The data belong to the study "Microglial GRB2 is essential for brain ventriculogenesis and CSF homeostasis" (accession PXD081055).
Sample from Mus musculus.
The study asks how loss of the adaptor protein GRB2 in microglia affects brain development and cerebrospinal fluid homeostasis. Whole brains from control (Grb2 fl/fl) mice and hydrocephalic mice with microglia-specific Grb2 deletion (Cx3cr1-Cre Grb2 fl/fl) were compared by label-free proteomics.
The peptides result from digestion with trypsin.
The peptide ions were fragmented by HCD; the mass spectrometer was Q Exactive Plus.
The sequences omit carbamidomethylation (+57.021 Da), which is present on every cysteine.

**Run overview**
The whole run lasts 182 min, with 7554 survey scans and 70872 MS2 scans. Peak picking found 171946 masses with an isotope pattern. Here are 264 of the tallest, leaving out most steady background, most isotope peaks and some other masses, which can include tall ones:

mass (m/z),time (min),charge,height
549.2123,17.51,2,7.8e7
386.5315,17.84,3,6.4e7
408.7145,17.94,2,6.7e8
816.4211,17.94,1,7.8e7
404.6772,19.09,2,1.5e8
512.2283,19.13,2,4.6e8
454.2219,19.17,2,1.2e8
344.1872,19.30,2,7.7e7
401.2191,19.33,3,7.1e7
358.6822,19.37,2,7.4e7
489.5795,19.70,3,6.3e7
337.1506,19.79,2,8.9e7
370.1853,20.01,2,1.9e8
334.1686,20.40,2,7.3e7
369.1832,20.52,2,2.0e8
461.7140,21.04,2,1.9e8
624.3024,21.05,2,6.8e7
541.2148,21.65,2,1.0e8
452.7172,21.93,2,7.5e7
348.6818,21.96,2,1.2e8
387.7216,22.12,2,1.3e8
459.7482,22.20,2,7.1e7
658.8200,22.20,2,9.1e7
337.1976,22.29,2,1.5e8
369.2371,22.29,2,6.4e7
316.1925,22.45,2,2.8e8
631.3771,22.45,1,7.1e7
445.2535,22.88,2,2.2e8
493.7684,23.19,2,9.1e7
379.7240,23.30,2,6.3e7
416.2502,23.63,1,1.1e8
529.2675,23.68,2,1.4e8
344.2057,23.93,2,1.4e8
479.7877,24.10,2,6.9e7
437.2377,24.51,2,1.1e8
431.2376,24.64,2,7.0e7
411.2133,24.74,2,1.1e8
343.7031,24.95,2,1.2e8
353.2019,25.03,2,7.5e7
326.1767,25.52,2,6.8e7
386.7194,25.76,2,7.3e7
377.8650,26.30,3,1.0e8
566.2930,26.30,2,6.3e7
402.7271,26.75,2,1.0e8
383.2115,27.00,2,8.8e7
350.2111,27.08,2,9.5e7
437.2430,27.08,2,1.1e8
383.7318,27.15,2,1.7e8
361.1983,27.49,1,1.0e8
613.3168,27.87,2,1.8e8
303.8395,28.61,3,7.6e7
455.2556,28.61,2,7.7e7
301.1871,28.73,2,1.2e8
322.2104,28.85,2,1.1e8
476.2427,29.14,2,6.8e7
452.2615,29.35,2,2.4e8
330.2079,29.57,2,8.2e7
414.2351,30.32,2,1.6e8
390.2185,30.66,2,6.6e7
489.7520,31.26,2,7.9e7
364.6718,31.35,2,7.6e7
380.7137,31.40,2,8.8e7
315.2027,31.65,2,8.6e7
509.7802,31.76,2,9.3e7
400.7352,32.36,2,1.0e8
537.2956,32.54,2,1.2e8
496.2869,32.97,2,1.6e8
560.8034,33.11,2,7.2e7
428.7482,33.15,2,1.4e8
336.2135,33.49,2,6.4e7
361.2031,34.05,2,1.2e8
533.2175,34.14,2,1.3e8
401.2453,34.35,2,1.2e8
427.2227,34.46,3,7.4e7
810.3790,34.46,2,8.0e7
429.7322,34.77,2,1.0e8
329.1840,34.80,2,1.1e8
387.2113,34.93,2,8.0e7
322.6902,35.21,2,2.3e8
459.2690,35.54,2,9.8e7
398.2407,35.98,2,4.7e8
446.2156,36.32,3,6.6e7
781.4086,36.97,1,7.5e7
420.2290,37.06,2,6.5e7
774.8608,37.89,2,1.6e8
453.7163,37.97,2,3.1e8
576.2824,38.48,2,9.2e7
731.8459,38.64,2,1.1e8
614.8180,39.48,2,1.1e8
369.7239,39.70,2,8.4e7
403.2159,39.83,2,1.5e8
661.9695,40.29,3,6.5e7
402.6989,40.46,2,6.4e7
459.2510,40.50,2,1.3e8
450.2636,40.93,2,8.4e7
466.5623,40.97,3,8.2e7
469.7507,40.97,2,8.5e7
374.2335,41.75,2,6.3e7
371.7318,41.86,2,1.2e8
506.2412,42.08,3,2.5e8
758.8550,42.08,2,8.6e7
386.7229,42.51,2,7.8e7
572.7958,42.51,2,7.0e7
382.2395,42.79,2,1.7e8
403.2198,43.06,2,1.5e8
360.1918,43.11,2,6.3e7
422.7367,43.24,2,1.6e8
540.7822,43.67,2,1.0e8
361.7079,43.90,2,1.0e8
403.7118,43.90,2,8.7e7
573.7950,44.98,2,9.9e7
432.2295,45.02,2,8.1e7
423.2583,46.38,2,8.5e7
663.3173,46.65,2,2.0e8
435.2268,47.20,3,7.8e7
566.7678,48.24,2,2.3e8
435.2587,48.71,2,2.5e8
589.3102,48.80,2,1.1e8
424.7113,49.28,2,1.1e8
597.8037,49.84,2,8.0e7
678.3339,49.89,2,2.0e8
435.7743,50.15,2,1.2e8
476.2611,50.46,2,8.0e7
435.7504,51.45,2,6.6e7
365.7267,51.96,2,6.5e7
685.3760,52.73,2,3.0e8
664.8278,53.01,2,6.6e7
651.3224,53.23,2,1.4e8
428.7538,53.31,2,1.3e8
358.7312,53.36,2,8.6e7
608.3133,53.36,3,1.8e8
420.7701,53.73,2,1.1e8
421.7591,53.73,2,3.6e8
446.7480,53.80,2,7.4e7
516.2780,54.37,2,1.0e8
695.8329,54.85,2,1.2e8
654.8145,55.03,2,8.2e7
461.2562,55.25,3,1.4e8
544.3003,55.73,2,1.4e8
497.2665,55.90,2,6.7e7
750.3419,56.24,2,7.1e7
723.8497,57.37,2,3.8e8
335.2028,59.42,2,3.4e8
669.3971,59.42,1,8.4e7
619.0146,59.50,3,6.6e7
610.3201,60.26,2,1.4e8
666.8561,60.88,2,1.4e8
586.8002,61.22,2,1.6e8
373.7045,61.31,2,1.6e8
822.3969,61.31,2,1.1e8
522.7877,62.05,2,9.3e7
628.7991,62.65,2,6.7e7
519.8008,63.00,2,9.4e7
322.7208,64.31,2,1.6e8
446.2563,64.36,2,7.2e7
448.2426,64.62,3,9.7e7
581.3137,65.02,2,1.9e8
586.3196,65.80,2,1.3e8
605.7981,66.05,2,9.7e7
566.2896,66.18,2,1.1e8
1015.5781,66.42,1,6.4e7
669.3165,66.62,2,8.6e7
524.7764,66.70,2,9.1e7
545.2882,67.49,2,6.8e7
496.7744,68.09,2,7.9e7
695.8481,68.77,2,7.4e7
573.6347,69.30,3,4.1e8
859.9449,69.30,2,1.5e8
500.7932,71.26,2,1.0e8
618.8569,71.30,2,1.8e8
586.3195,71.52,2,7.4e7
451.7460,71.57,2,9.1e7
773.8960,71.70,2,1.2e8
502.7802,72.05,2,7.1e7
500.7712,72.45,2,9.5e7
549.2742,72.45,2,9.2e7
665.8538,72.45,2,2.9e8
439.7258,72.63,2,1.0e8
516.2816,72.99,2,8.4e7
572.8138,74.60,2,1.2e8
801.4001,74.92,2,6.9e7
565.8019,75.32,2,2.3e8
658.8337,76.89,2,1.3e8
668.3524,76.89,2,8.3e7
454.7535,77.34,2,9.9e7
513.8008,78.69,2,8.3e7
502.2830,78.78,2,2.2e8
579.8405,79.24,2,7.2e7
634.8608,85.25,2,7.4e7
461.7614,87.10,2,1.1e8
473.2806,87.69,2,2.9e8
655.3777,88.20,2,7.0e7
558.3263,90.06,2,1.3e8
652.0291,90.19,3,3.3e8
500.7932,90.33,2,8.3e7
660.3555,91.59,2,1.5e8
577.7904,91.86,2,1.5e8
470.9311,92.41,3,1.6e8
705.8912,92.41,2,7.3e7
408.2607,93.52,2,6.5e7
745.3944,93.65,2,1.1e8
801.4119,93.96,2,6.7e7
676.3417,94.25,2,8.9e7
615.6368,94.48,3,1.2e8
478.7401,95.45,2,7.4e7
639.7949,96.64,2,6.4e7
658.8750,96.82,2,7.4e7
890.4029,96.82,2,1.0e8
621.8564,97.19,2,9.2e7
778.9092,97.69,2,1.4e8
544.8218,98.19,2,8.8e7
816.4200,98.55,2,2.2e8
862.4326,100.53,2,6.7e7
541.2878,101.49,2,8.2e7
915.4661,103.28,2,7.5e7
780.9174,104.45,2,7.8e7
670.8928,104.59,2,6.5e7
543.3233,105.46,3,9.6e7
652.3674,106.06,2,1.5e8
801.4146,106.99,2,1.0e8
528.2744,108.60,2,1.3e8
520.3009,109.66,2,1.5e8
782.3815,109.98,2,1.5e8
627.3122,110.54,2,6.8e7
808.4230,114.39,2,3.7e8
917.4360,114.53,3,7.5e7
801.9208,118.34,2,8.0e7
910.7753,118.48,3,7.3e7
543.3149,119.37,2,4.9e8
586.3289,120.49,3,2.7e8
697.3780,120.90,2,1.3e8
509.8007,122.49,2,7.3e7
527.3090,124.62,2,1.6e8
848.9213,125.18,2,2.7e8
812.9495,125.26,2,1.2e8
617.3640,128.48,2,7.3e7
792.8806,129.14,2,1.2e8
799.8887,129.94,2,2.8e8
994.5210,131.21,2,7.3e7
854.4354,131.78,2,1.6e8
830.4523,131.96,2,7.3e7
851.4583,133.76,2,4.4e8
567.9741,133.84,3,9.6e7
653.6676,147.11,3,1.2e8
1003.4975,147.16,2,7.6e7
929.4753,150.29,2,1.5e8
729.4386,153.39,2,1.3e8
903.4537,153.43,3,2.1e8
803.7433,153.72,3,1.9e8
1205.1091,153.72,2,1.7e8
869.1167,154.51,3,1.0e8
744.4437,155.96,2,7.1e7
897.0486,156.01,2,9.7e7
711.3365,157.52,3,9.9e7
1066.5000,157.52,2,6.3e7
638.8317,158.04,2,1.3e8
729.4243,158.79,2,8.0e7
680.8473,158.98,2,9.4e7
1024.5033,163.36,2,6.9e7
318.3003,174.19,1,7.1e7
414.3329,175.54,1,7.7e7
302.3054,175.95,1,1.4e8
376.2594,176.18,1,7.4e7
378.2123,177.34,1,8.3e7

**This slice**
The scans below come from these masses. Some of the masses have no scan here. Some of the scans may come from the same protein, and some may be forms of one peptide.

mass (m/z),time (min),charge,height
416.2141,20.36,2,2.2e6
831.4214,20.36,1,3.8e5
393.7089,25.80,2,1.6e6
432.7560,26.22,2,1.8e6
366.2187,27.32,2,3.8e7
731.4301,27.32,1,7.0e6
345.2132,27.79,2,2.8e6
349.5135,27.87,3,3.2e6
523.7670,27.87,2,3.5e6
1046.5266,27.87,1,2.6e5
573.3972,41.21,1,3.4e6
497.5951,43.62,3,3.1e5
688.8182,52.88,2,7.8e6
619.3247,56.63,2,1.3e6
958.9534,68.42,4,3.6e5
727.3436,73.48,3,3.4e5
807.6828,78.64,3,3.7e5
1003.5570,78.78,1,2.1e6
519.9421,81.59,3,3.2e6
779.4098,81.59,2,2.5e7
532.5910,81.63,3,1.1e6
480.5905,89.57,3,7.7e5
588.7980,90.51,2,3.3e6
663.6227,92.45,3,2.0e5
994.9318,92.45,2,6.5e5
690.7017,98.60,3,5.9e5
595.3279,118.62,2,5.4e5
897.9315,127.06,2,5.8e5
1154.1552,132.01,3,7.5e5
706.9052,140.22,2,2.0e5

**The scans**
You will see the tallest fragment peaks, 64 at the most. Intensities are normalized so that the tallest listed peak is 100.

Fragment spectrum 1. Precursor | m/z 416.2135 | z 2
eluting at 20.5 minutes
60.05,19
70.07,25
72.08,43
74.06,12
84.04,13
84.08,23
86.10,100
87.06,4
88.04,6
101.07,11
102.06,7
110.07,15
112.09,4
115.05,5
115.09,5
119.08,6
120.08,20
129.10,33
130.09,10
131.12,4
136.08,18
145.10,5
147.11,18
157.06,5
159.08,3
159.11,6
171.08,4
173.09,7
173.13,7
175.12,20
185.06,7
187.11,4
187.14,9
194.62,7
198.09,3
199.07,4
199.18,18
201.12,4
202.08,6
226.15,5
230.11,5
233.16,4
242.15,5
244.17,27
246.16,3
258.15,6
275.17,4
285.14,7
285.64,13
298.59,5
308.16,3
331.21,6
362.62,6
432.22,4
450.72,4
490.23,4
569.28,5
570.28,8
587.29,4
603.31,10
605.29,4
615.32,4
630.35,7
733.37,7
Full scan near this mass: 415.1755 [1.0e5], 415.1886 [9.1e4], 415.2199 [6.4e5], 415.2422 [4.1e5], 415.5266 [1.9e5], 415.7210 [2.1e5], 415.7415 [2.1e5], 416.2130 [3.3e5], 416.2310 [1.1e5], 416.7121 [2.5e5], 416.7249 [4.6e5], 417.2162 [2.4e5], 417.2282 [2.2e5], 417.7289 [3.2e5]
Matched peaks: 147.11 (y1) | 244.17 (y2) | 630.35 (y6) | 202.08 (b2) | 129.10 (y1-H2O) | 130.09 (y1-NH3) | 226.15 (y2-H2O) | 185.06 (b2-NH3) | 60.05 (a1) | 70.07 (P immonium) | 74.06 (T immonium) | 84.08 (K-NH3 immonium) | 86.10 (L/I immonium) | 87.06 (N immonium) | 88.04 (D immonium)
Possible sequences:
1. SNGDLTPK (confidence 90%)
Protein: MARCKS-related protein (Marcksl1, P28667)

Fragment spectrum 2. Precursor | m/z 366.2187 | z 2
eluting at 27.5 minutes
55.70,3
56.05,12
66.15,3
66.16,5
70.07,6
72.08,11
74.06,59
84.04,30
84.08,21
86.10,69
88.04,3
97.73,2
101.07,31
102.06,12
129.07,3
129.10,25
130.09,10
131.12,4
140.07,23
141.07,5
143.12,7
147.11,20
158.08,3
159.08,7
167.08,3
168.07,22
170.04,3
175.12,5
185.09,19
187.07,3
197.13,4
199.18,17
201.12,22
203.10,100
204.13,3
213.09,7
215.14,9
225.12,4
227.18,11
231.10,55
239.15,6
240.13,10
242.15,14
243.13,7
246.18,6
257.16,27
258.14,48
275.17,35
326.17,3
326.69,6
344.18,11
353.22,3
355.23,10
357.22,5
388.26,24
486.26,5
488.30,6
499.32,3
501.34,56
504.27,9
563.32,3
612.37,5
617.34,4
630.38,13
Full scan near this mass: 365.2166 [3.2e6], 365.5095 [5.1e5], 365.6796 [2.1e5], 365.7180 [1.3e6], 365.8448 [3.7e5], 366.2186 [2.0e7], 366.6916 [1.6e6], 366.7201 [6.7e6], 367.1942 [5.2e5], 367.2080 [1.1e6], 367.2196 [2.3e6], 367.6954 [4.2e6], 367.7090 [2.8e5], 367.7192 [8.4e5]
Matched peaks: 147.11 (y1) | 246.18 (y2) | 630.38 (y6) | 159.08 (b2) | 258.14 (b3) | 357.22 (b4) | 486.26 (b5) | 129.10 (y1-H2O) | 130.09 (y1-NH3) | 612.37 (y6-H2O) | 141.07 (b2-H2O) | 240.13 (b3-H2O) | 74.06 (a1) | 72.08 (V immonium) | 84.04 (E-H2O immonium) | 84.08 (K-NH3 immonium) | 102.06 (E immonium)
Possible sequences:
1. TGVVEVK (confidence 98%)
Protein: Nuclear factor interleukin-3-regulated protein (Nfil3, O08750)

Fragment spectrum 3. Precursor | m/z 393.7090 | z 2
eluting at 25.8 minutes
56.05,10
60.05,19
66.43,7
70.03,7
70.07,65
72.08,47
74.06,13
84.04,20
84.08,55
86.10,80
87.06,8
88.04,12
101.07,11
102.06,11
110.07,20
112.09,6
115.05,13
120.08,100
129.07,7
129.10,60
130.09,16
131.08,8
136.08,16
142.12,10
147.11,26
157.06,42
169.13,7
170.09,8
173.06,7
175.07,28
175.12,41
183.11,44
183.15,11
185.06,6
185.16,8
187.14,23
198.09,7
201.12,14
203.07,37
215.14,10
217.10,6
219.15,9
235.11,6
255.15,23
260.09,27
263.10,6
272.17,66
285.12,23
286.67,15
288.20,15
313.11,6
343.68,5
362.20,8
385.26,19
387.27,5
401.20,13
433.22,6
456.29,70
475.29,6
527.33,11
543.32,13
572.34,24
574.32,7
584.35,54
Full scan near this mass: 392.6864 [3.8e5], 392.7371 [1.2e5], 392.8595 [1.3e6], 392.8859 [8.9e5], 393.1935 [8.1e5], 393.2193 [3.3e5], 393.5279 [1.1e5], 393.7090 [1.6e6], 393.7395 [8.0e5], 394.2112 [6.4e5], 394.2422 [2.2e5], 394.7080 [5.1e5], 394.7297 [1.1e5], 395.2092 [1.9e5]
Matched peaks: 175.12 (y1) | 272.17 (y2) | 385.26 (y3) | 456.29 (y4) | 527.33 (y5) | 584.35 (y6) | 203.07 (b2) | 260.09 (b3) | 255.15 (y2-NH3) | 185.06 (b2-H2O) | 313.11 (b4-H2O) | 60.05 (a1) | 175.07 (a2) | 70.07 (P immonium) | 86.10 (L/I immonium) | 88.04 (D immonium) | 112.09 (R-NH3 immonium)
Possible sequences:
1. SDGAAIPR (confidence 99%)
Protein: SLIT-ROBO Rho GTPase-activating protein 3 (Srgap3, Q812A2)

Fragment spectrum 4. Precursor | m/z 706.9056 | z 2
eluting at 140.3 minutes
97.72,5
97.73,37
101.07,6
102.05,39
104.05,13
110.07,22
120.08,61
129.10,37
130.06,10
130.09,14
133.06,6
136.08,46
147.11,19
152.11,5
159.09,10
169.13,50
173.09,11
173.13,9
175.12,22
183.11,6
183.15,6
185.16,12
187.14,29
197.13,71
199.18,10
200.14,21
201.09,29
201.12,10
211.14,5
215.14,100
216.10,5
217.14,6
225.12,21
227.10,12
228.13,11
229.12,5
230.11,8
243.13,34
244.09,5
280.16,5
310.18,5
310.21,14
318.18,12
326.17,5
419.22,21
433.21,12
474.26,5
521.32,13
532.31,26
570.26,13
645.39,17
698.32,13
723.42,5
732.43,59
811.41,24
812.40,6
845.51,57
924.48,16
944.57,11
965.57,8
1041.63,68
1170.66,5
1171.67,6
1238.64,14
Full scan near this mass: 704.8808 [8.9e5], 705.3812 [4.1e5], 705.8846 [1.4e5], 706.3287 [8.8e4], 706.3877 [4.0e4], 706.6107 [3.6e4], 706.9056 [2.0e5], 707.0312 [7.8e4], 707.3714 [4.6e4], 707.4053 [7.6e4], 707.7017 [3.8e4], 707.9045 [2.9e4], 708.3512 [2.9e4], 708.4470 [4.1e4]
Matched peaks: 147.11 (y1) | 318.18 (y4) | 419.22 (y5) | 532.31 (y6) | 645.39 (y7) | 732.43 (y8) | 845.51 (y9) | 944.57 (y10) | 1041.63 (y11) | 521.32 (y11++) | 1170.66 (y12) | 243.13 (b2) | 129.10 (y1-H2O) | 130.09 (y1-NH3) | 225.12 (b2-H2O) | 102.05 (a1) | 215.14 (a2) | 169.13 (PV-CO internal) | 173.13 (LS-CO internal) | 183.11 (LS-H2O internal) | 197.13 (PV internal) | 201.12 (LS internal) | 216.10 (TGG internal) | 227.10 (EP internal) | 310.21 (PVL internal) | 326.17 (EPV internal) | 1171.67 (y12 isotope)
Possible sequences:
1. EIEPVLSILTGGGK (confidence 99%)
Protein: Nitric oxide synthase 1 (Nos1, Q9Z0J4)
Apparently also in the isolation window: LTLENFYSNLILQHEER, 3+, precursor 707.03. Ions: 175.12 (y1) | 433.21 (y3) | 570.26 (y4) | 698.32 (y5) | 811.41 (y6) | 924.48 (y7)

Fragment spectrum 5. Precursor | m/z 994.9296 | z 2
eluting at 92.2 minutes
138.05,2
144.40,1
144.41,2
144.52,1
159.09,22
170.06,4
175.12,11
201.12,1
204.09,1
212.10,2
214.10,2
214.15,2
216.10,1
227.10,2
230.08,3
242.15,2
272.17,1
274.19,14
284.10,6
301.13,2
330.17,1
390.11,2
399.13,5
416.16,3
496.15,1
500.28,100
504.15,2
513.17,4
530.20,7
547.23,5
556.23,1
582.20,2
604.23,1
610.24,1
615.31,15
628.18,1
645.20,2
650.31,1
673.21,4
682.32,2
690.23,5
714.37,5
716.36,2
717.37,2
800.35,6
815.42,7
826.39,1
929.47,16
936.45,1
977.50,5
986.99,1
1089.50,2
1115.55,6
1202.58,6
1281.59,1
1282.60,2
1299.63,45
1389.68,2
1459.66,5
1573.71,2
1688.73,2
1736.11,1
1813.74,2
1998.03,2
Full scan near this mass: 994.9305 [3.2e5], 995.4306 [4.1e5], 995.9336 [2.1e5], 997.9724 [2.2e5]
Matched peaks: 175.12 (y1) | 274.19 (y2) | 500.28 (y4) | 615.31 (y5) | 714.37 (y6) | 815.42 (y7) | 929.47 (y8) | 1115.55 (y9) | 1202.58 (y10) | 1299.63 (y11) | 1459.66 (y12) | 1573.71 (y13) | 1688.73 (y14) | 301.13 (b2) | 416.16 (b3) | 530.20 (b4) | 690.23 (b5) | 1282.60 (y11-NH3) | 284.10 (b2-NH3) | 399.13 (b3-NH3) | 513.17 (b4-NH3) | 673.21 (b5-NH3) | 201.12 (TV internal) | 216.10 (NT internal) | 227.10 (PE internal) | 230.08 (ND internal) | 390.11 (DNC internal) | 504.15 (NDNC internal) | 159.09 (W immonium)
Possible sequences:
1. WNDNCPSWNTVDPEVR (confidence 99%)
Protein: Calpain-2 catalytic subunit (Capn2, O08529)

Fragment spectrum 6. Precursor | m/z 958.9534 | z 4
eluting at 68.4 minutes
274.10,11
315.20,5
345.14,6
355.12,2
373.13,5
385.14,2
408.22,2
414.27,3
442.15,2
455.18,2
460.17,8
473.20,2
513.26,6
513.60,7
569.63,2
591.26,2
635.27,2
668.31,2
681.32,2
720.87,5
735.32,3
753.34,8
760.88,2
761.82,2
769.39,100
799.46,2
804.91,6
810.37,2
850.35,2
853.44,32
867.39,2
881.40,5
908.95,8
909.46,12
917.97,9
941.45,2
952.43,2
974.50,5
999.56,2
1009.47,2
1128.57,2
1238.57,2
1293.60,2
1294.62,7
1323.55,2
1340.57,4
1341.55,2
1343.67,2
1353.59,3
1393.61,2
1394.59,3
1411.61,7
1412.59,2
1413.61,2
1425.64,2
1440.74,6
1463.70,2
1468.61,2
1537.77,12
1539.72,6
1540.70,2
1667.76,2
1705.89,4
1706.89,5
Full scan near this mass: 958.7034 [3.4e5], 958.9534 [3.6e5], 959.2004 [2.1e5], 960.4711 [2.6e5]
Matched peaks: 315.20 (y3) | 414.27 (y4) | 799.46 (y8) | 999.56 (y10) | 1128.57 (y11) | 1343.67 (y13) | 1440.74 (y14) | 720.87 (y14++) | 1537.77 (y15) | 769.39 (y15++) | 513.26 (y15+++) | 804.91 (y16++) | 1705.89 (y17) | 853.44 (y17++) | 917.97 (y18++) | 974.50 (y19++) | 1539.72 (y32++) | 373.13 (b4) | 460.17 (b5) | 753.34 (b8) | 867.39 (b9) | 1340.57 (b14) | 1411.61 (b15) | 1468.61 (b16) | 760.88 (y15-NH3++) | 908.95 (y18-H2O++) | 909.46 (y18-NH3++) | 355.12 (b4-H2O) | 442.15 (b5-H2O) | 735.32 (b8-H2O) | 850.35 (b9-NH3) | 1323.55 (b14-NH3) | 1393.61 (b15-H2O) | 1394.59 (b15-NH3) | 345.14 (a4) | 274.10 (GES internal) | 408.22 (PPVN internal) | 513.60 (y15+++ isotope) | 1706.89 (y17 isotope)
Possible sequences:
1. GEGESPPVNGTDEAAGATGDAIEPAPPSQEAEAKGEVAPK as its M+2 isotope (confidence 90%)
Protein: MARCKS-related protein (Marcksl1, P28667)

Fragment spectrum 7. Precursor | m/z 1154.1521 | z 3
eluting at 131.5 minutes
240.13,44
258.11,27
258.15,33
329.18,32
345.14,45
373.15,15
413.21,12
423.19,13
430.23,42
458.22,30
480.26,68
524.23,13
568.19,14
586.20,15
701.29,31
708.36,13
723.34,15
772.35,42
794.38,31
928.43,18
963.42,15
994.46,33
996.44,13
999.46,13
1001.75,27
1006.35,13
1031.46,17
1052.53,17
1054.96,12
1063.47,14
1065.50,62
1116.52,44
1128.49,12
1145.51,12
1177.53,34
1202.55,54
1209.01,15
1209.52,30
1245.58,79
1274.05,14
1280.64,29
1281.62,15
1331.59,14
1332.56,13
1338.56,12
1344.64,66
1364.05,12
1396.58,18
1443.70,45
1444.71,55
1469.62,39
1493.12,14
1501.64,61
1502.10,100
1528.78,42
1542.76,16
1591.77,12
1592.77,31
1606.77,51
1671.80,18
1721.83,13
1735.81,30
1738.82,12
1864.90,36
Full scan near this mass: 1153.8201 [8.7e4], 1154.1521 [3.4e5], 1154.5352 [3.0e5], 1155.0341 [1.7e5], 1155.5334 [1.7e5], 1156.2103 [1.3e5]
Matched peaks: 480.26 (y4) | 723.34 (y6) | 794.38 (y7) | 994.46 (y9) | 1065.50 (y10) | 1202.55 (y11) | 1331.59 (y12) | 1063.47 (y18++) | 1209.52 (y20++) | 1274.05 (y21++) | 1338.56 (y22++) | 1502.10 (y25++) | 258.15 (b3) | 329.18 (b4) | 458.22 (b5) | 1031.46 (y18-CH4SO++) | 1054.96 (y18-NH3++) | 1493.12 (y25-H2O++) | 240.13 (b3-H2O) | 430.23 (a5) | 258.11 (GAE internal) | 345.14 (SGAE internal) | 586.20 (PDDEE internal)
Possible sequences:
1. LSGAEPDDEEYQ(deam)EFEEM(ox)LEHAEAAQDFASR (confidence 50%)
2. LSGAEPDDEEYQEFEEM(ox)LEHAEAAQDFASR as its M+1 isotope (confidence 35%)
Protein: Vacuole membrane protein 1 (Vmp1, Q99KU0)

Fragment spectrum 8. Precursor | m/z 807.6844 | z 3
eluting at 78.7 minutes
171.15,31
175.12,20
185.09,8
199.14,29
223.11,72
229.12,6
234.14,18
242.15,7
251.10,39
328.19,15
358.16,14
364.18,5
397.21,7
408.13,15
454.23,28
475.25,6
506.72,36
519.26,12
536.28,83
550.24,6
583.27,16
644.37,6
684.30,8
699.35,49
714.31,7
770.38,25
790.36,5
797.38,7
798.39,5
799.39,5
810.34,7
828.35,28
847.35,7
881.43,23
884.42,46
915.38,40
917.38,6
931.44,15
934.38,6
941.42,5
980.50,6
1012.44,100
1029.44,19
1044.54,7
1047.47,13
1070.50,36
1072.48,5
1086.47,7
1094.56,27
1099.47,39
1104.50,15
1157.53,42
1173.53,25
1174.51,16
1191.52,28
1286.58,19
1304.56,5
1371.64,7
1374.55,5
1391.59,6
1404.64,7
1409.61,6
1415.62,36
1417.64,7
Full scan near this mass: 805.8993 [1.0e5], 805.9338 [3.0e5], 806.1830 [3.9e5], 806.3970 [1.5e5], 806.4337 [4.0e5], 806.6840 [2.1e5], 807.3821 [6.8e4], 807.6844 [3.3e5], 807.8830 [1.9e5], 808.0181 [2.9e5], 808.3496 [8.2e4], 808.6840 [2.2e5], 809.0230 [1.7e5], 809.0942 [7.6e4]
Matched peaks: 234.14 (y2) | 397.21 (y3) | 454.23 (y4) | 583.27 (y5) | 714.31 (y6) | 828.35 (y7) | 915.38 (y8) | 1012.44 (y9) | 506.72 (y9++) | 1099.47 (y10) | 550.24 (y10++) | 1374.55 (y13) | 1029.44 (y20++) | 251.10 (b2) | 364.18 (b3) | 847.35 (b8) | 934.38 (b9) | 1047.47 (b10) | 1104.50 (b11) | 1191.52 (b12) | 1409.61 (b14) | 810.34 (y7-H2O) | 917.38 (b9-NH3) | 1086.47 (b11-H2O) | 1173.53 (b12-H2O) | 1174.51 (b12-NH3) | 1304.56 (b13-H2O) | 1391.59 (b14-H2O) | 223.11 (a2) | 185.09 (SP internal)
Possible sequences:
1. SYIGSN(deam)HSSLGSMSPSNMEGYSK (confidence 90%)
Protein: Coxsackievirus and adenovirus receptor homolog (Cxadr, P97792)

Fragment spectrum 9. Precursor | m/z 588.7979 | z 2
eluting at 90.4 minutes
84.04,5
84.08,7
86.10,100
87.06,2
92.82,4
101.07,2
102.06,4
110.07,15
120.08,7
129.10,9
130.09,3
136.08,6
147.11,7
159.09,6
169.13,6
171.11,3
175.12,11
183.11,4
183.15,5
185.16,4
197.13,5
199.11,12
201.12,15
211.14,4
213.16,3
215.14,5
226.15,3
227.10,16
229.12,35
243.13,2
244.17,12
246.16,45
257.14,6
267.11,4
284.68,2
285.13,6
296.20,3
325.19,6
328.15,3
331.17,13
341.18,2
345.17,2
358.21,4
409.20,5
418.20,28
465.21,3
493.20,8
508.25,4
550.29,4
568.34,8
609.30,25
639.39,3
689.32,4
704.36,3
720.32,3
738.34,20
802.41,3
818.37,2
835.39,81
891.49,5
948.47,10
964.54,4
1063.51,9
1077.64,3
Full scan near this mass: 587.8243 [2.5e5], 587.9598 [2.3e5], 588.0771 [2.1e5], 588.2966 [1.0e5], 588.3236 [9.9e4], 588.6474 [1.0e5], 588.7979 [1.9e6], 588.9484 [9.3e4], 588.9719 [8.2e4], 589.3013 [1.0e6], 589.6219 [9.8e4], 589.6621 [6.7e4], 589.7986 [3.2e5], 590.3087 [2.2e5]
Matched peaks: 175.12 (y1) | 246.16 (y2) | 508.25 (y4) | 609.30 (y5) | 738.34 (y6) | 835.39 (y7) | 418.20 (y7++) | 948.47 (y8) | 1063.51 (y9) | 229.12 (b2) | 818.37 (y7-NH3) | 409.20 (y7-H2O++) | 550.29 (b5-H2O) | 201.12 (a2) | 183.15 (LP-CO internal) | 199.11 (PE-CO internal) | 211.14 (LP internal) | 227.10 (PE internal) | 328.15 (PET internal) | 84.04 (E-H2O immonium) | 86.10 (L/I immonium) | 102.06 (E immonium) | 120.08 (F immonium)
Possible sequences:
1. IDLPETFDAR (confidence 99%)
Protein: Cathepsin B (Ctsb, P10605)

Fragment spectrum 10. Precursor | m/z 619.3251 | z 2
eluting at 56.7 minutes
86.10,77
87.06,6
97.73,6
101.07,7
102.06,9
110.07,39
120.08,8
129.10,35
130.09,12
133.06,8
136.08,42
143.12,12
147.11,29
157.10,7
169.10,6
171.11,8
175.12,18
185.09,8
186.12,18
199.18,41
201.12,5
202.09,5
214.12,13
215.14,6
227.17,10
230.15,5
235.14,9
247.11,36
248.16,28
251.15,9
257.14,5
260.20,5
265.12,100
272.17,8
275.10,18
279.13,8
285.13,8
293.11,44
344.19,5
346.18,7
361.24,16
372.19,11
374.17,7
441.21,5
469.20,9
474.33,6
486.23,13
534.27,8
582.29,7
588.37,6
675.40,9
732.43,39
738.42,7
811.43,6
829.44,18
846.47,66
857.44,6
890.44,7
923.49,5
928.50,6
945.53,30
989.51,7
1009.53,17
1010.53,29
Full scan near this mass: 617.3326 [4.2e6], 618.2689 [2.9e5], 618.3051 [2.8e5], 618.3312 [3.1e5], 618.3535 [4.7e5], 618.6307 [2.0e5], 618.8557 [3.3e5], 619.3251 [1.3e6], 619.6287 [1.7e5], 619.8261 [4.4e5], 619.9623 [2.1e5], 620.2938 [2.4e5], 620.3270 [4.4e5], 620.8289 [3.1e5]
Matched peaks: 147.11 (y1) | 248.16 (y2) | 361.24 (y3) | 474.33 (y4) | 588.37 (y5) | 675.40 (y6) | 732.43 (y7) | 846.47 (y8) | 945.53 (y9) | 293.11 (b2) | 129.10 (y1-H2O) | 130.09 (y1-NH3) | 230.15 (y2-H2O) | 829.44 (y8-NH3) | 928.50 (y9-NH3) | 275.10 (b2-H2O) | 374.17 (b3-H2O) | 102.06 (a1) | 265.12 (a2) | 186.12 (VN-CO internal) | 199.18 (LI-CO internal) | 214.12 (VN internal) | 215.14 (IT internal) | 227.17 (LI internal) | 372.19 (GSNL internal) | 86.10 (L/I immonium) | 87.06 (N immonium) | 136.08 (Y immonium)
Possible sequences:
1. EYVNGSNLITK (confidence 99%)
Protein: SLIT-ROBO Rho GTPase-activating protein 3 (Srgap3, Q812A2)

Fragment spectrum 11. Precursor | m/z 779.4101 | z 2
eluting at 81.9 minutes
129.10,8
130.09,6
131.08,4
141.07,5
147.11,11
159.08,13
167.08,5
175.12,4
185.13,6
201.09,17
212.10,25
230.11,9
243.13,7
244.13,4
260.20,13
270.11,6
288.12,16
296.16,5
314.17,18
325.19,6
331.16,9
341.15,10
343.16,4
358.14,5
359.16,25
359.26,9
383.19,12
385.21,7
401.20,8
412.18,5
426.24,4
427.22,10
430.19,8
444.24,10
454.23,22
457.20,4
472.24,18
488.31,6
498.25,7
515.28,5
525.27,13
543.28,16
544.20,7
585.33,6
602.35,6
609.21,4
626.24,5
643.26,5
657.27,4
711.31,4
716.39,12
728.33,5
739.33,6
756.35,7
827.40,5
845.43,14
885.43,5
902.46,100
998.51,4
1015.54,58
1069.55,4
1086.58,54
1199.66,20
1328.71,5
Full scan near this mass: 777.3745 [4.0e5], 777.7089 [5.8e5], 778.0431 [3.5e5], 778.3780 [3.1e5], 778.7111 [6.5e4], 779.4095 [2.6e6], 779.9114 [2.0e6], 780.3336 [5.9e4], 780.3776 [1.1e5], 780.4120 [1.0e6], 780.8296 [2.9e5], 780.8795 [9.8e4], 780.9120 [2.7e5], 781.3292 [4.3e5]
Matched peaks: 147.11 (y1) | 260.20 (y2) | 359.26 (y3) | 488.31 (y4) | 602.35 (y5) | 716.39 (y6) | 845.43 (y7) | 902.46 (y8) | 1015.54 (y9) | 1086.58 (y10) | 1199.66 (y11) | 1328.71 (y12) | 159.08 (b2) | 230.11 (b3) | 359.16 (b4) | 472.24 (b5) | 543.28 (b6) | 129.10 (y1-H2O) | 130.09 (y1-NH3) | 585.33 (y5-NH3) | 885.43 (y8-NH3) | 998.51 (y9-NH3) | 1069.55 (y10-NH3) | 141.07 (b2-H2O) | 212.10 (b3-H2O) | 341.15 (b4-H2O) | 454.23 (b5-H2O) | 525.27 (b6-H2O) | 131.08 (a2) | 331.16 (a4) | 444.24 (a5) | 515.28 (a6) | 185.13 (LA internal) | 201.09 (AE internal) | 243.13 (EL internal) | 270.11 (SAE-H2O internal) | 288.12 (SAE internal) | 296.16 (AEL-H2O internal) | 314.17 (AEL internal) | 343.16 (NEV internal) | 358.14 (ENN internal) | 401.20 (SAEL internal) | 457.20 (NNEV internal)
Possible sequences:
1. ASAELALGENNEVLK (confidence 99%)
Protein: Aspartate aminotransferase, mitochondrial (Got2, P05202)

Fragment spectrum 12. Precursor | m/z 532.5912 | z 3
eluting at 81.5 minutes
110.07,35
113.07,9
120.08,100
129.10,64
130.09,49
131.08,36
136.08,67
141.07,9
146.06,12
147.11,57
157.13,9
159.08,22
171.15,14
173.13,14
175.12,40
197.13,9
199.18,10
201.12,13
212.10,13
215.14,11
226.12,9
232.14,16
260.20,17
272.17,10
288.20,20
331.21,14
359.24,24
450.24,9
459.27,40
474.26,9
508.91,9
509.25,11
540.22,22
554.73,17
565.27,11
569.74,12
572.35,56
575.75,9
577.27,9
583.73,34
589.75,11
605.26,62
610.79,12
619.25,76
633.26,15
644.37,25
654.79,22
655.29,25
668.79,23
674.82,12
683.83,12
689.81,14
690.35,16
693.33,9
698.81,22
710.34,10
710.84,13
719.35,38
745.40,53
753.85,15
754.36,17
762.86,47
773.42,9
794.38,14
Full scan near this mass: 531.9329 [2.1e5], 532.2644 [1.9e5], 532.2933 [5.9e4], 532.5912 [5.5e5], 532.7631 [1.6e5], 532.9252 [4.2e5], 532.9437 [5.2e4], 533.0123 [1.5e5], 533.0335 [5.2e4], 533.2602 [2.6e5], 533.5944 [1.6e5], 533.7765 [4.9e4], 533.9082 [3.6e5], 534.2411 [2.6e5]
Matched peaks: 147.11 (y1) | 260.20 (y2) | 683.83 (y12++) | 719.35 (y13++) | 762.86 (y14++) | 508.91 (y14+++) | 159.08 (b2) | 129.10 (y1-H2O) | 130.09 (y1-NH3) | 610.79 (y11-NH3++) | 674.82 (y12-H2O++) | 710.34 (y13-H2O++) | 710.84 (y13-NH3++) | 753.85 (y14-H2O++) | 141.07 (b2-H2O) | 212.10 (b3-H2O) | 131.08 (a2) | 509.25 (y14+++ isotope) | 754.36 (y14-H2O++ isotope)
Possible sequences:
1. ASAELALGENNEVLK with a calcium ion in place of two protons (+37.947 Da); the site is not settled (confidence 40%)
Protein: Aspartate aminotransferase, mitochondrial (Got2, P05202), if the peptide is right

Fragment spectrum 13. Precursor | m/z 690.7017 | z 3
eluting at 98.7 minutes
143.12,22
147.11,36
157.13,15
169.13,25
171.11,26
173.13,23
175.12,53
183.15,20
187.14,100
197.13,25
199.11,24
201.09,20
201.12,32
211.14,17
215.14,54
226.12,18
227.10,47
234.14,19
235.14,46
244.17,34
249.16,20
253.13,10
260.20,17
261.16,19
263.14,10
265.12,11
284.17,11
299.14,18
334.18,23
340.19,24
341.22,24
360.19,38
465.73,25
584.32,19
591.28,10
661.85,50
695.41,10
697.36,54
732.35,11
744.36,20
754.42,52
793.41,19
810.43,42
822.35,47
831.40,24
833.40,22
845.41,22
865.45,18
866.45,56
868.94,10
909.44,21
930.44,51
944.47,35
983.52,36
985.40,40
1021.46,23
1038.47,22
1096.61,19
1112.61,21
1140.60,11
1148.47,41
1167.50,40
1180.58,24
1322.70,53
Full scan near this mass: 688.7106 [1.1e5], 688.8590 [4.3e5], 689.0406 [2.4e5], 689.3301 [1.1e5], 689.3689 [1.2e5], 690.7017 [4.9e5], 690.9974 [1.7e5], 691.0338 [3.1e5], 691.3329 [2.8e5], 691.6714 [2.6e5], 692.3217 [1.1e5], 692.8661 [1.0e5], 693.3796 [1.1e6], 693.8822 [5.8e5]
Matched peaks: 147.11 (y1) | 284.17 (y2) | 584.32 (y5) | 754.42 (y7) | 983.52 (y9) | 1096.61 (y10) | 1322.70 (y12) | 661.85 (y12++) | 215.14 (b2) | 865.45 (y8-NH3) | 197.13 (b2-H2O) | 360.19 (b3-H2O) | 187.14 (a2) | 334.18 (YVA internal) | 340.19 (PEL internal)
Possible sequences:
1. LTYVAEAPELTQGLSNVHK (confidence 90%)
Protein: Nitric oxide synthase 1 (Nos1, Q9Z0J4)

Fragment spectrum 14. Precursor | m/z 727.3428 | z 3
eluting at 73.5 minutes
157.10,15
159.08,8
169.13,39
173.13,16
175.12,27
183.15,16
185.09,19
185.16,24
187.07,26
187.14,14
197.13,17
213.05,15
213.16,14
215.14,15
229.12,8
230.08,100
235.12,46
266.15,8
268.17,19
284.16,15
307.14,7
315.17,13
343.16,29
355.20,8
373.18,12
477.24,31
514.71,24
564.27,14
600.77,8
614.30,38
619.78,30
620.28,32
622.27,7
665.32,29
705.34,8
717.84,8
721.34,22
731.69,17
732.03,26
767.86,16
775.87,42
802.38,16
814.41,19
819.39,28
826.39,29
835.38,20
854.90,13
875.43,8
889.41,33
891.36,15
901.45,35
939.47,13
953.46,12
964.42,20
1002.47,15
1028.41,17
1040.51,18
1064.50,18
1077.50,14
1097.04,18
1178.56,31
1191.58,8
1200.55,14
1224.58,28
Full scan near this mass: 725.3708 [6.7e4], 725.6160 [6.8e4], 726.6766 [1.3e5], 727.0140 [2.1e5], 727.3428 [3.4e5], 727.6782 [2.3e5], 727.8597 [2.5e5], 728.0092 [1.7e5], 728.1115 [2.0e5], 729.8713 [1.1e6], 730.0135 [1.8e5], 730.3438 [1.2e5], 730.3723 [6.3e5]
Matched peaks: 307.14 (y2) | 622.27 (y4) | 721.34 (y5) | 1200.55 (y10) | 600.77 (y10++) | 235.12 (b2) | 564.27 (b5) | 665.32 (b6) | 1077.50 (b10) | 1178.56 (b11) | 875.43 (b8-H2O) | 835.38 (b16-H2O++)
Possible sequences:
1. HPSIETLDSPTGSHVEWCK (confidence 99%)
Protein: Phosphatidylinositol-3-phosphate phosphatase MTMR1 (Mtmr1, Q9Z2C4)

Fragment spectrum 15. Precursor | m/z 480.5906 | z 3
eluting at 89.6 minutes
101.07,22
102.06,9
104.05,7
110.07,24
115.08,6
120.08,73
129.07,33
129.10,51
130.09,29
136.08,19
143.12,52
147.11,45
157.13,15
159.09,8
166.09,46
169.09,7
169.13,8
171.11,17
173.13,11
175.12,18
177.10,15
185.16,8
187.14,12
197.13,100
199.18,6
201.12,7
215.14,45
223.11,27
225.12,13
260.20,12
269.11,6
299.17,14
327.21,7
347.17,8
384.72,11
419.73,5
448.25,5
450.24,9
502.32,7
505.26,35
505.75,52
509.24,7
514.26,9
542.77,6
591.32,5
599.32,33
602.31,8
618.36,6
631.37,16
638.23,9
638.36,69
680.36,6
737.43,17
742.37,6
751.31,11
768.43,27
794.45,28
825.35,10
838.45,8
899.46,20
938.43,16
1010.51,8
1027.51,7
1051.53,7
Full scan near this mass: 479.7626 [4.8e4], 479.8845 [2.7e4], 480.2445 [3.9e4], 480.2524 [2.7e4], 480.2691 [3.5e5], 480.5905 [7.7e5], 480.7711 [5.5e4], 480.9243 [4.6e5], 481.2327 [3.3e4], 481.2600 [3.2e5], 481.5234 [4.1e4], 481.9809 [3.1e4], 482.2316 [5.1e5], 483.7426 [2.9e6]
Matched peaks: 147.11 (y1) | 260.20 (y2) | 187.14 (y3++) | 502.32 (y4) | 631.37 (y5) | 768.43 (y6) | 384.72 (y6++) | 899.46 (y7) | 450.24 (y7++) | 1027.51 (y8) | 514.26 (y8++) | 599.32 (y10++) | 938.43 (b8) | 129.10 (y1-H2O) | 130.09 (y1-NH3) | 1010.51 (y8-NH3) | 505.26 (y8-H2O++) | 505.75 (y8-NH3++) | 225.12 (b2-H2O) | 102.06 (a1) | 215.14 (a2) | 299.17 (GLQ internal) | 101.07 (Q immonium) | 104.05 (M immonium) | 110.07 (H immonium)
Possible sequences:
1. EIGLQMHEELLK (confidence 99%)
Protein: SLIT-ROBO Rho GTPase-activating protein 3 (Srgap3, Q812A2)

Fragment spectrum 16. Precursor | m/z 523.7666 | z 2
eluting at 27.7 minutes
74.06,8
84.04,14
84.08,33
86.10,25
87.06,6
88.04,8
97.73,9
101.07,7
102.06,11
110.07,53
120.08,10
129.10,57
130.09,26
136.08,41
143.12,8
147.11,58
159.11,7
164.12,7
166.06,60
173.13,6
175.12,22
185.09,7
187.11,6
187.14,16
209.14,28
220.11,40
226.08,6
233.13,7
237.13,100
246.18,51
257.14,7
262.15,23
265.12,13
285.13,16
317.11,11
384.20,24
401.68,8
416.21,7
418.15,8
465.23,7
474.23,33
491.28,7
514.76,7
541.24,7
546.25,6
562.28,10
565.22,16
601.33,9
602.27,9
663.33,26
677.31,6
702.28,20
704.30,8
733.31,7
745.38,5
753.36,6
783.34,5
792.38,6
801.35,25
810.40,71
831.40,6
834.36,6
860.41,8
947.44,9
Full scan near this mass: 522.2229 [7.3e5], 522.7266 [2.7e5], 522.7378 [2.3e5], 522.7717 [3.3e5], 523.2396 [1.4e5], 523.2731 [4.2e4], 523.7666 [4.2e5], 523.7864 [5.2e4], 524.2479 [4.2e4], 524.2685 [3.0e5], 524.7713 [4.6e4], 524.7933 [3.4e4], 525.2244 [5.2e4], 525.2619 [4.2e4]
Matched peaks: 147.11 (y1) | 246.18 (y2) | 562.28 (y5) | 663.33 (y6) | 810.40 (y7) | 474.23 (y8++) | 237.13 (b2) | 384.20 (b3) | 801.35 (b7) | 129.10 (y1-H2O) | 130.09 (y1-NH3) | 792.38 (y7-H2O) | 465.23 (y8-H2O++) | 783.34 (b7-H2O) | 209.14 (a2) | 514.76 (p-H2O++) | 257.14 (HF-CO internal) | 285.13 (HF internal) | 317.11 (SND internal) | 418.15 (TSND internal) | 74.06 (T immonium) | 84.08 (K-NH3 immonium) | 87.06 (N immonium) | 88.04 (D immonium) | 110.07 (H immonium) | 120.08 (F immonium)
Possible sequences:
1. VHFTSNDVK (confidence 99%)
Protein: Coxsackievirus and adenovirus receptor homolog (Cxadr, P97792)

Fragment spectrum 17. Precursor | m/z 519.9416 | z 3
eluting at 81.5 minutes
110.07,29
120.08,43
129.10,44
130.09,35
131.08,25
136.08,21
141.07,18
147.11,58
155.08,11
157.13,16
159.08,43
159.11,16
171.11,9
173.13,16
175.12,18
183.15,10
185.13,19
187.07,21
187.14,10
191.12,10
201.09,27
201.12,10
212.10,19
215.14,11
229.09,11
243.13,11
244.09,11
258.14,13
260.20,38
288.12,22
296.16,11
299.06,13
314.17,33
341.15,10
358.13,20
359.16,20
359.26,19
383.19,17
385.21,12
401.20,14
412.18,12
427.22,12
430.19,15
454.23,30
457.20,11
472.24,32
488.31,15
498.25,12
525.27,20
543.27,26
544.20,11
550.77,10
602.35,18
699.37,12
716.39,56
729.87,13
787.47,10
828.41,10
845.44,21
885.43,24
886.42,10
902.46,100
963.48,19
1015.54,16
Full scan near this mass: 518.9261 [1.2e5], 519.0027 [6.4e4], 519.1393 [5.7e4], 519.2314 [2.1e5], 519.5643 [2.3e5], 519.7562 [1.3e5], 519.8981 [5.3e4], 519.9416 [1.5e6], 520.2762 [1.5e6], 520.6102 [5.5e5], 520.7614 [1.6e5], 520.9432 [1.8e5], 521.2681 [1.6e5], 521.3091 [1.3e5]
Same neutral mass as scan 11, at another charge and at about the same time. The peaks in common include scan 11's y2, y3, y4, y5, y6, y7, y8 and y9.
Matched peaks: 147.11 (y1) | 260.20 (y2) | 359.26 (y3) | 488.31 (y4) | 602.35 (y5) | 716.39 (y6) | 845.44 (y7) | 902.46 (y8) | 1015.54 (y9) | 159.08 (b2) | 359.16 (b4) | 472.24 (b5) | 543.27 (b6) | 129.10 (y1-H2O) | 130.09 (y1-NH3) | 699.37 (y6-NH3) | 828.41 (y7-NH3) | 885.43 (y8-NH3) | 141.07 (b2-H2O) | 212.10 (b3-H2O) | 341.15 (b4-H2O) | 454.23 (b5-H2O) | 525.27 (b6-H2O) | 131.08 (a2) | 157.13 (LA-CO internal) | 171.11 (LG internal) | 185.13 (LA internal) | 187.07 (GE internal) | 201.09 (AE internal) | 215.14 (EL-CO internal) | 229.09 (NN internal) | 243.13 (EL internal) | 244.09 (EN internal) | 288.12 (SAE internal) | 296.16 (AEL-H2O internal) | 314.17 (AEL internal) | 358.13 (ENN internal) | 385.21 (AELA internal) | 401.20 (SAEL internal) | 457.20 (NNEV internal)
Possible sequences:
1. ASAELALGENNEVLK (confidence 99%)
Protein: Aspartate aminotransferase, mitochondrial (Got2, P05202)

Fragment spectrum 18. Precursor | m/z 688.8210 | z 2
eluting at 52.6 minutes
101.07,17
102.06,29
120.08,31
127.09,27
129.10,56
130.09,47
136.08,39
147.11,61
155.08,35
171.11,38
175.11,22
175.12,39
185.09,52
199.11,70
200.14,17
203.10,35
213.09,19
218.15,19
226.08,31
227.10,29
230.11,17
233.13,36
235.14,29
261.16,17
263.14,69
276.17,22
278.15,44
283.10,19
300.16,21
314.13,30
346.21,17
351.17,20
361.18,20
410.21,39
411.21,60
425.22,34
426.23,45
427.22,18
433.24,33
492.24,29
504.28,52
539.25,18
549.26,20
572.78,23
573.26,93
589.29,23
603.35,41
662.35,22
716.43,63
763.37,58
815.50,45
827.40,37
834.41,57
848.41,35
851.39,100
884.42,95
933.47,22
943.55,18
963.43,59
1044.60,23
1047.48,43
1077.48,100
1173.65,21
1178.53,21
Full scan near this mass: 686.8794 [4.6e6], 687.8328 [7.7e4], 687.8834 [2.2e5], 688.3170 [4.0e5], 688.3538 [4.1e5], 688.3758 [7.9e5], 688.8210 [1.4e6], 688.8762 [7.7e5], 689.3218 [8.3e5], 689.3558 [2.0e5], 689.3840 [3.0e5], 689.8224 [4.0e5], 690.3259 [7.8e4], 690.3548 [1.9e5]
Matched peaks: 175.12 (y1) | 276.17 (y2) | 492.24 (y4) | 851.39 (y7) | 1077.48 (y9) | 539.25 (y9++) | 1178.53 (y10) | 199.11 (b2) | 300.16 (b3) | 171.11 (a2) | 102.06 (E immonium) | 120.08 (F immonium)
Possible sequences:
1. TPTPEPFDSETR (confidence 99%)
Protein: Nuclear receptor-binding protein 2 (Nrbp2, Q91V36)

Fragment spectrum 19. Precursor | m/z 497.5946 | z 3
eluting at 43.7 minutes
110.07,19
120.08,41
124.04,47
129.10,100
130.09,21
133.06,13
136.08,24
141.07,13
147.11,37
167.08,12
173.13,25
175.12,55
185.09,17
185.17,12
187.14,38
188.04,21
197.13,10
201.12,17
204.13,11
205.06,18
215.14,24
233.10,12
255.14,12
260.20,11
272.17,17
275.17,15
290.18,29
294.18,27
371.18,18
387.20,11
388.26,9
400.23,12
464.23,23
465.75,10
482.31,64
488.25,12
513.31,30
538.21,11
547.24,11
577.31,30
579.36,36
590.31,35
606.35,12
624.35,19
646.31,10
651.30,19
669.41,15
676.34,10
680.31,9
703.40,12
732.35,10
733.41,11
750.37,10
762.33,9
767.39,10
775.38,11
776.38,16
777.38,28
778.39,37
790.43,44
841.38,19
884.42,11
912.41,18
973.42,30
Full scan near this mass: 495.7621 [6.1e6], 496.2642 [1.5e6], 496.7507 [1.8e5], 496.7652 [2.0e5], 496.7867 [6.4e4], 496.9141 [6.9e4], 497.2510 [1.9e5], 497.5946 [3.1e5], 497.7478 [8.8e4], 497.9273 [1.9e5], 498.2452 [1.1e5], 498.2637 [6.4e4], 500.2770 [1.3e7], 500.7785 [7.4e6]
Matched peaks: 175.12 (y1) | 272.17 (y2) | 482.31 (y4) | 579.36 (y5) | 290.18 (y5++) | 624.35 (y11++) | 841.38 (b7) | 912.41 (b8) | 255.14 (y2-NH3) | 884.42 (a8)
Possible sequences:
1. DQQRPSEAPPIPR (confidence 99%)
Protein: Ras and Rab interactor 1 (Rin1, Q921Q7)

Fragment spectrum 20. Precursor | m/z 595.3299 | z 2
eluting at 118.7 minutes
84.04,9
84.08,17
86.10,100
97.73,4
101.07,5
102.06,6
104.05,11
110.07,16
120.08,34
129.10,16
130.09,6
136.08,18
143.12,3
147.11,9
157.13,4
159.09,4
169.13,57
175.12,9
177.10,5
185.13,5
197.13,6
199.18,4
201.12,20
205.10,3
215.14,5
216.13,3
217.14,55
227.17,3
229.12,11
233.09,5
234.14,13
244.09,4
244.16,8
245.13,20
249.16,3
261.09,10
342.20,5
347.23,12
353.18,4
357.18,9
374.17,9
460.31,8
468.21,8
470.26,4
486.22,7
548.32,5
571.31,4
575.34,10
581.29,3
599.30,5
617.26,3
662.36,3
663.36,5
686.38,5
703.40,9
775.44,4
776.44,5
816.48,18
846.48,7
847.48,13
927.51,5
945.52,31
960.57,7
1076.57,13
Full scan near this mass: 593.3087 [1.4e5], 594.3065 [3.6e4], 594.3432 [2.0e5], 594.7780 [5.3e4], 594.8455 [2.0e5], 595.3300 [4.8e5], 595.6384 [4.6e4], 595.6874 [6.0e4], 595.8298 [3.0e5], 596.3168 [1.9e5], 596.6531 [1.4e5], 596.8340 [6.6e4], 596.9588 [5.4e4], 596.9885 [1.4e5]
Matched peaks: 147.11 (y1) | 234.14 (y2) | 347.23 (y3) | 460.31 (y4) | 575.34 (y5) | 703.40 (y6) | 816.48 (y7) | 945.52 (y8) | 1076.57 (y9) | 245.13 (b2) | 374.17 (b3) | 129.10 (y1-H2O) | 130.09 (y1-NH3) | 216.13 (y2-H2O) | 927.51 (y8-H2O) | 217.14 (a2) | 199.18 (IL-CO internal) | 201.12 (LS internal) | 227.17 (IL internal) | 233.09 (ME-CO internal) | 244.09 (QD internal) | 261.09 (ME internal) | 357.18 (LQD internal) | 470.26 (LQDI internal) | 486.22 (ELQD internal) | 84.04 (E-H2O immonium) | 84.08 (K-NH3 immonium) | 86.10 (L/I immonium) | 101.07 (Q immonium) | 102.06 (E immonium) | 104.05 (M immonium)
Possible sequences:
1. IMELQDILSK (confidence 99%)
Protein: Protein kinase C-binding protein NELL2 (Nell2, Q61220)
Apparently also in the isolation window: DIIALNPLYR, 2+, precursor 594.34. Ions: 175.12 (y1) | 229.12 (b2) | 342.20 (b3) | 548.32 (y4) | 662.36 (y5) | 775.44 (y6) | 846.48 (y7)

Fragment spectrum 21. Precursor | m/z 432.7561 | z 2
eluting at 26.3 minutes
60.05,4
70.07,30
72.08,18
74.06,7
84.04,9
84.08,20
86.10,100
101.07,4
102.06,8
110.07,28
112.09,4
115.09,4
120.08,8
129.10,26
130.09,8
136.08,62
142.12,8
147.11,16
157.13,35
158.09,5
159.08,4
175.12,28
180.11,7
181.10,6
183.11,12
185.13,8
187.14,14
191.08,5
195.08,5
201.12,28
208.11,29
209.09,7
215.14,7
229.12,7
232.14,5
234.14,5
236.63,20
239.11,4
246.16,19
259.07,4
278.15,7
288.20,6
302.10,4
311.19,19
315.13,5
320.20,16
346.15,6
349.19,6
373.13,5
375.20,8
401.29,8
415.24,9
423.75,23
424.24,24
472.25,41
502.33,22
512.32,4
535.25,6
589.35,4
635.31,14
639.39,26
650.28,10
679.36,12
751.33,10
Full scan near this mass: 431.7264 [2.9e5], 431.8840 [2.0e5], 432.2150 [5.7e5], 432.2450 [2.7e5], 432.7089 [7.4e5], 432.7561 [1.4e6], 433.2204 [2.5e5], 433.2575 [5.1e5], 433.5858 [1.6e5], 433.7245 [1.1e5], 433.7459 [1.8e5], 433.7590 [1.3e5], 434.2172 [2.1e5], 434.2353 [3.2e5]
Matched peaks: 175.12 (y1) | 288.20 (y2) | 401.29 (y3) | 502.33 (y4) | 639.39 (y5) | 320.20 (y5++) | 158.09 (y1-NH3) | 311.19 (y5-H2O++) | 208.11 (b2-H2O) | 209.09 (b2-NH3) | 346.15 (b3-NH3) | 101.07 (a1) | 423.75 (p-H2O++) | 424.24 (p-NH3++) | 239.11 (HT internal) | 70.07 (P immonium) | 74.06 (T immonium) | 84.04 (Q-NH3 immonium) | 86.10 (L/I immonium) | 110.07 (H immonium) | 112.09 (R-NH3 immonium)
Possible sequences:
1. QPHTILR (confidence 99%)
Protein: Synaptogyrin-1 (Syngr1, O55100)
Apparently also in the isolation window: LTDADAMK, 2+, precursor 432.71. Ions: 147.11 (y1) | 215.14 (b2) | 278.15 (y2) | 349.19 (y3) | 535.25 (y5) | 650.28 (y6) | 751.33 (y7)

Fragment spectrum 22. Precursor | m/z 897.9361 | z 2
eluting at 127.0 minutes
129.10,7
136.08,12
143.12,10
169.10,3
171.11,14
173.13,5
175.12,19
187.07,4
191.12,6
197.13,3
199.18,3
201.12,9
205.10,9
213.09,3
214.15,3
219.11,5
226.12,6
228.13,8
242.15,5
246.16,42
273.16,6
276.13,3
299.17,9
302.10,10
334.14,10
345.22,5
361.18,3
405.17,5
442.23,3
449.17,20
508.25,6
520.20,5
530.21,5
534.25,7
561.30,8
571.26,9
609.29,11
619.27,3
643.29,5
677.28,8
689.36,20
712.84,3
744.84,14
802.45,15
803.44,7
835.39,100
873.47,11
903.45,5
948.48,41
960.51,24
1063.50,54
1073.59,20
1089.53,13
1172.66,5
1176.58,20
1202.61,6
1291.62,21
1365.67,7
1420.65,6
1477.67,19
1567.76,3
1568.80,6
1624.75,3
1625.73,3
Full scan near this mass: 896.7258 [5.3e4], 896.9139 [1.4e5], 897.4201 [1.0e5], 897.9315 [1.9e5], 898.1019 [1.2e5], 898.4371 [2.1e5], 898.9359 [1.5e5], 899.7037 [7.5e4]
Against scan 9, the neutral mass is about 618.28 Da heavier. Shared peaks include scan 9's y1, y2, y4, y5, y7, y8 and y9.
Matched peaks: 175.12 (y1) | 246.16 (y2) | 361.18 (y3) | 508.25 (y4) | 609.29 (y5) | 835.39 (y7) | 948.48 (y8) | 1063.50 (y9) | 1176.58 (y10) | 1291.62 (y11) | 1420.65 (y12) | 1477.67 (y13) | 1624.75 (y14) | 171.11 (b2) | 619.27 (b6) | 143.12 (a2) | 187.07 (GE internal) | 191.12 (AF-CO internal) | 205.10 (FG internal) | 219.11 (AF internal) | 276.13 (AFG internal) | 302.10 (GED internal) | 334.14 (FGE internal) | 405.17 (AFGE internal) | 449.17 (FGED internal)
Possible sequences:
1. VAFGEDIDLPETFDAR (confidence 90%)
Protein: Cathepsin B (Ctsb, P10605)

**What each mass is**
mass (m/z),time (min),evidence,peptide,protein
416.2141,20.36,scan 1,SNGDLTPK,Marcksl1
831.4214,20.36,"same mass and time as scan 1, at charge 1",SNGDLTPK,Marcksl1
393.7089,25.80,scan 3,SDGAAIPR,Srgap3
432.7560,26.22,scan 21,QPHTILR,Syngr1
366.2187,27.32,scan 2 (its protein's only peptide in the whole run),TGVVEVK,Nfil3 (rests on one peptide)
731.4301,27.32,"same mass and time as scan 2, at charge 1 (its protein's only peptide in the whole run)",TGVVEVK,Nfil3 (rests on one peptide)
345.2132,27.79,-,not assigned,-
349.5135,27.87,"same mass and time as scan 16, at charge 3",VHFTSNDVK,Cxadr
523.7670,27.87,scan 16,VHFTSNDVK,Cxadr
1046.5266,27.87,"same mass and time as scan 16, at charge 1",VHFTSNDVK,Cxadr
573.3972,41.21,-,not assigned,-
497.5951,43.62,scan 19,DQQRPSEAPPIPR,Rin1
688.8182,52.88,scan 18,TPTPEPFDSETR,Nrbp2
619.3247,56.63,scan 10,EYVNGSNLITK,Srgap3
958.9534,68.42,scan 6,GEGESPPVNGTDEAAGATGDAIEPAPPSQEAEAKGEVAPK as its M+2 isotope,Marcksl1
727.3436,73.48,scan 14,HPSIETLDSPTGSHVEWCK,Mtmr1
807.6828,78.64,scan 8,SYIGSN(deam)HSSLGSMSPSNMEGYSK,Cxadr
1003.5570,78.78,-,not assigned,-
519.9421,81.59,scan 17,ASAELALGENNEVLK,Got2
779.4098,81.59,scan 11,ASAELALGENNEVLK,Got2
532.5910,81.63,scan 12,ASAELALGENNEVLK with a calcium ion in place of two protons (+37.947 Da) (unlocalised) (only a guess),"Got2, if the peptide is right"
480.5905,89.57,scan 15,EIGLQMHEELLK,Srgap3
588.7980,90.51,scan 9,IDLPETFDAR,Ctsb
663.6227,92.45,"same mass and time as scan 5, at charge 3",WNDNCPSWNTVDPEVR,Capn2
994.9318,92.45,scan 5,WNDNCPSWNTVDPEVR,Capn2
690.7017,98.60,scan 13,LTYVAEAPELTQGLSNVHK,Nos1
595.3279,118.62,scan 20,IMELQDILSK,Nell2
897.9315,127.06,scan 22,VAFGEDIDLPETFDAR,Ctsb
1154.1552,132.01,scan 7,LSGAEPDDEEYQ(deam)EFEEM(ox)LEHAEAAQDFASR (uncertain),Vmp1
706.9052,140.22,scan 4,EIEPVLSILTGGGK,Nos1

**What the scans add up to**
- Scans 1 and 6: 2 peptides of MARCKS-related protein (Marcksl1, P28667). These scans cover residues 36-83 of its 200 residues.
- Scans 3, 10 and 15: 3 peptides of SLIT-ROBO Rho GTPase-activating protein 3 (Srgap3, Q812A2). These scans cover residues 144-155, 445-455 and 858-865 of its 1099 residues.
- Scans 4 and 13: 2 peptides of Nitric oxide synthase 1 (Nos1, Q9Z0J4). These scans cover residues 203-216 and 971-989 of its 1429 residues.
- Scans 8 and 16: 2 peptides of Coxsackievirus and adenovirus receptor homolog (Cxadr, P97792). These scans cover residues 91-99 and 293-315 of its 365 residues.
- Scans 9 and 22: 2 peptides of Cathepsin B (Ctsb, P10605). These scans cover residues 72-87 of its 339 residues.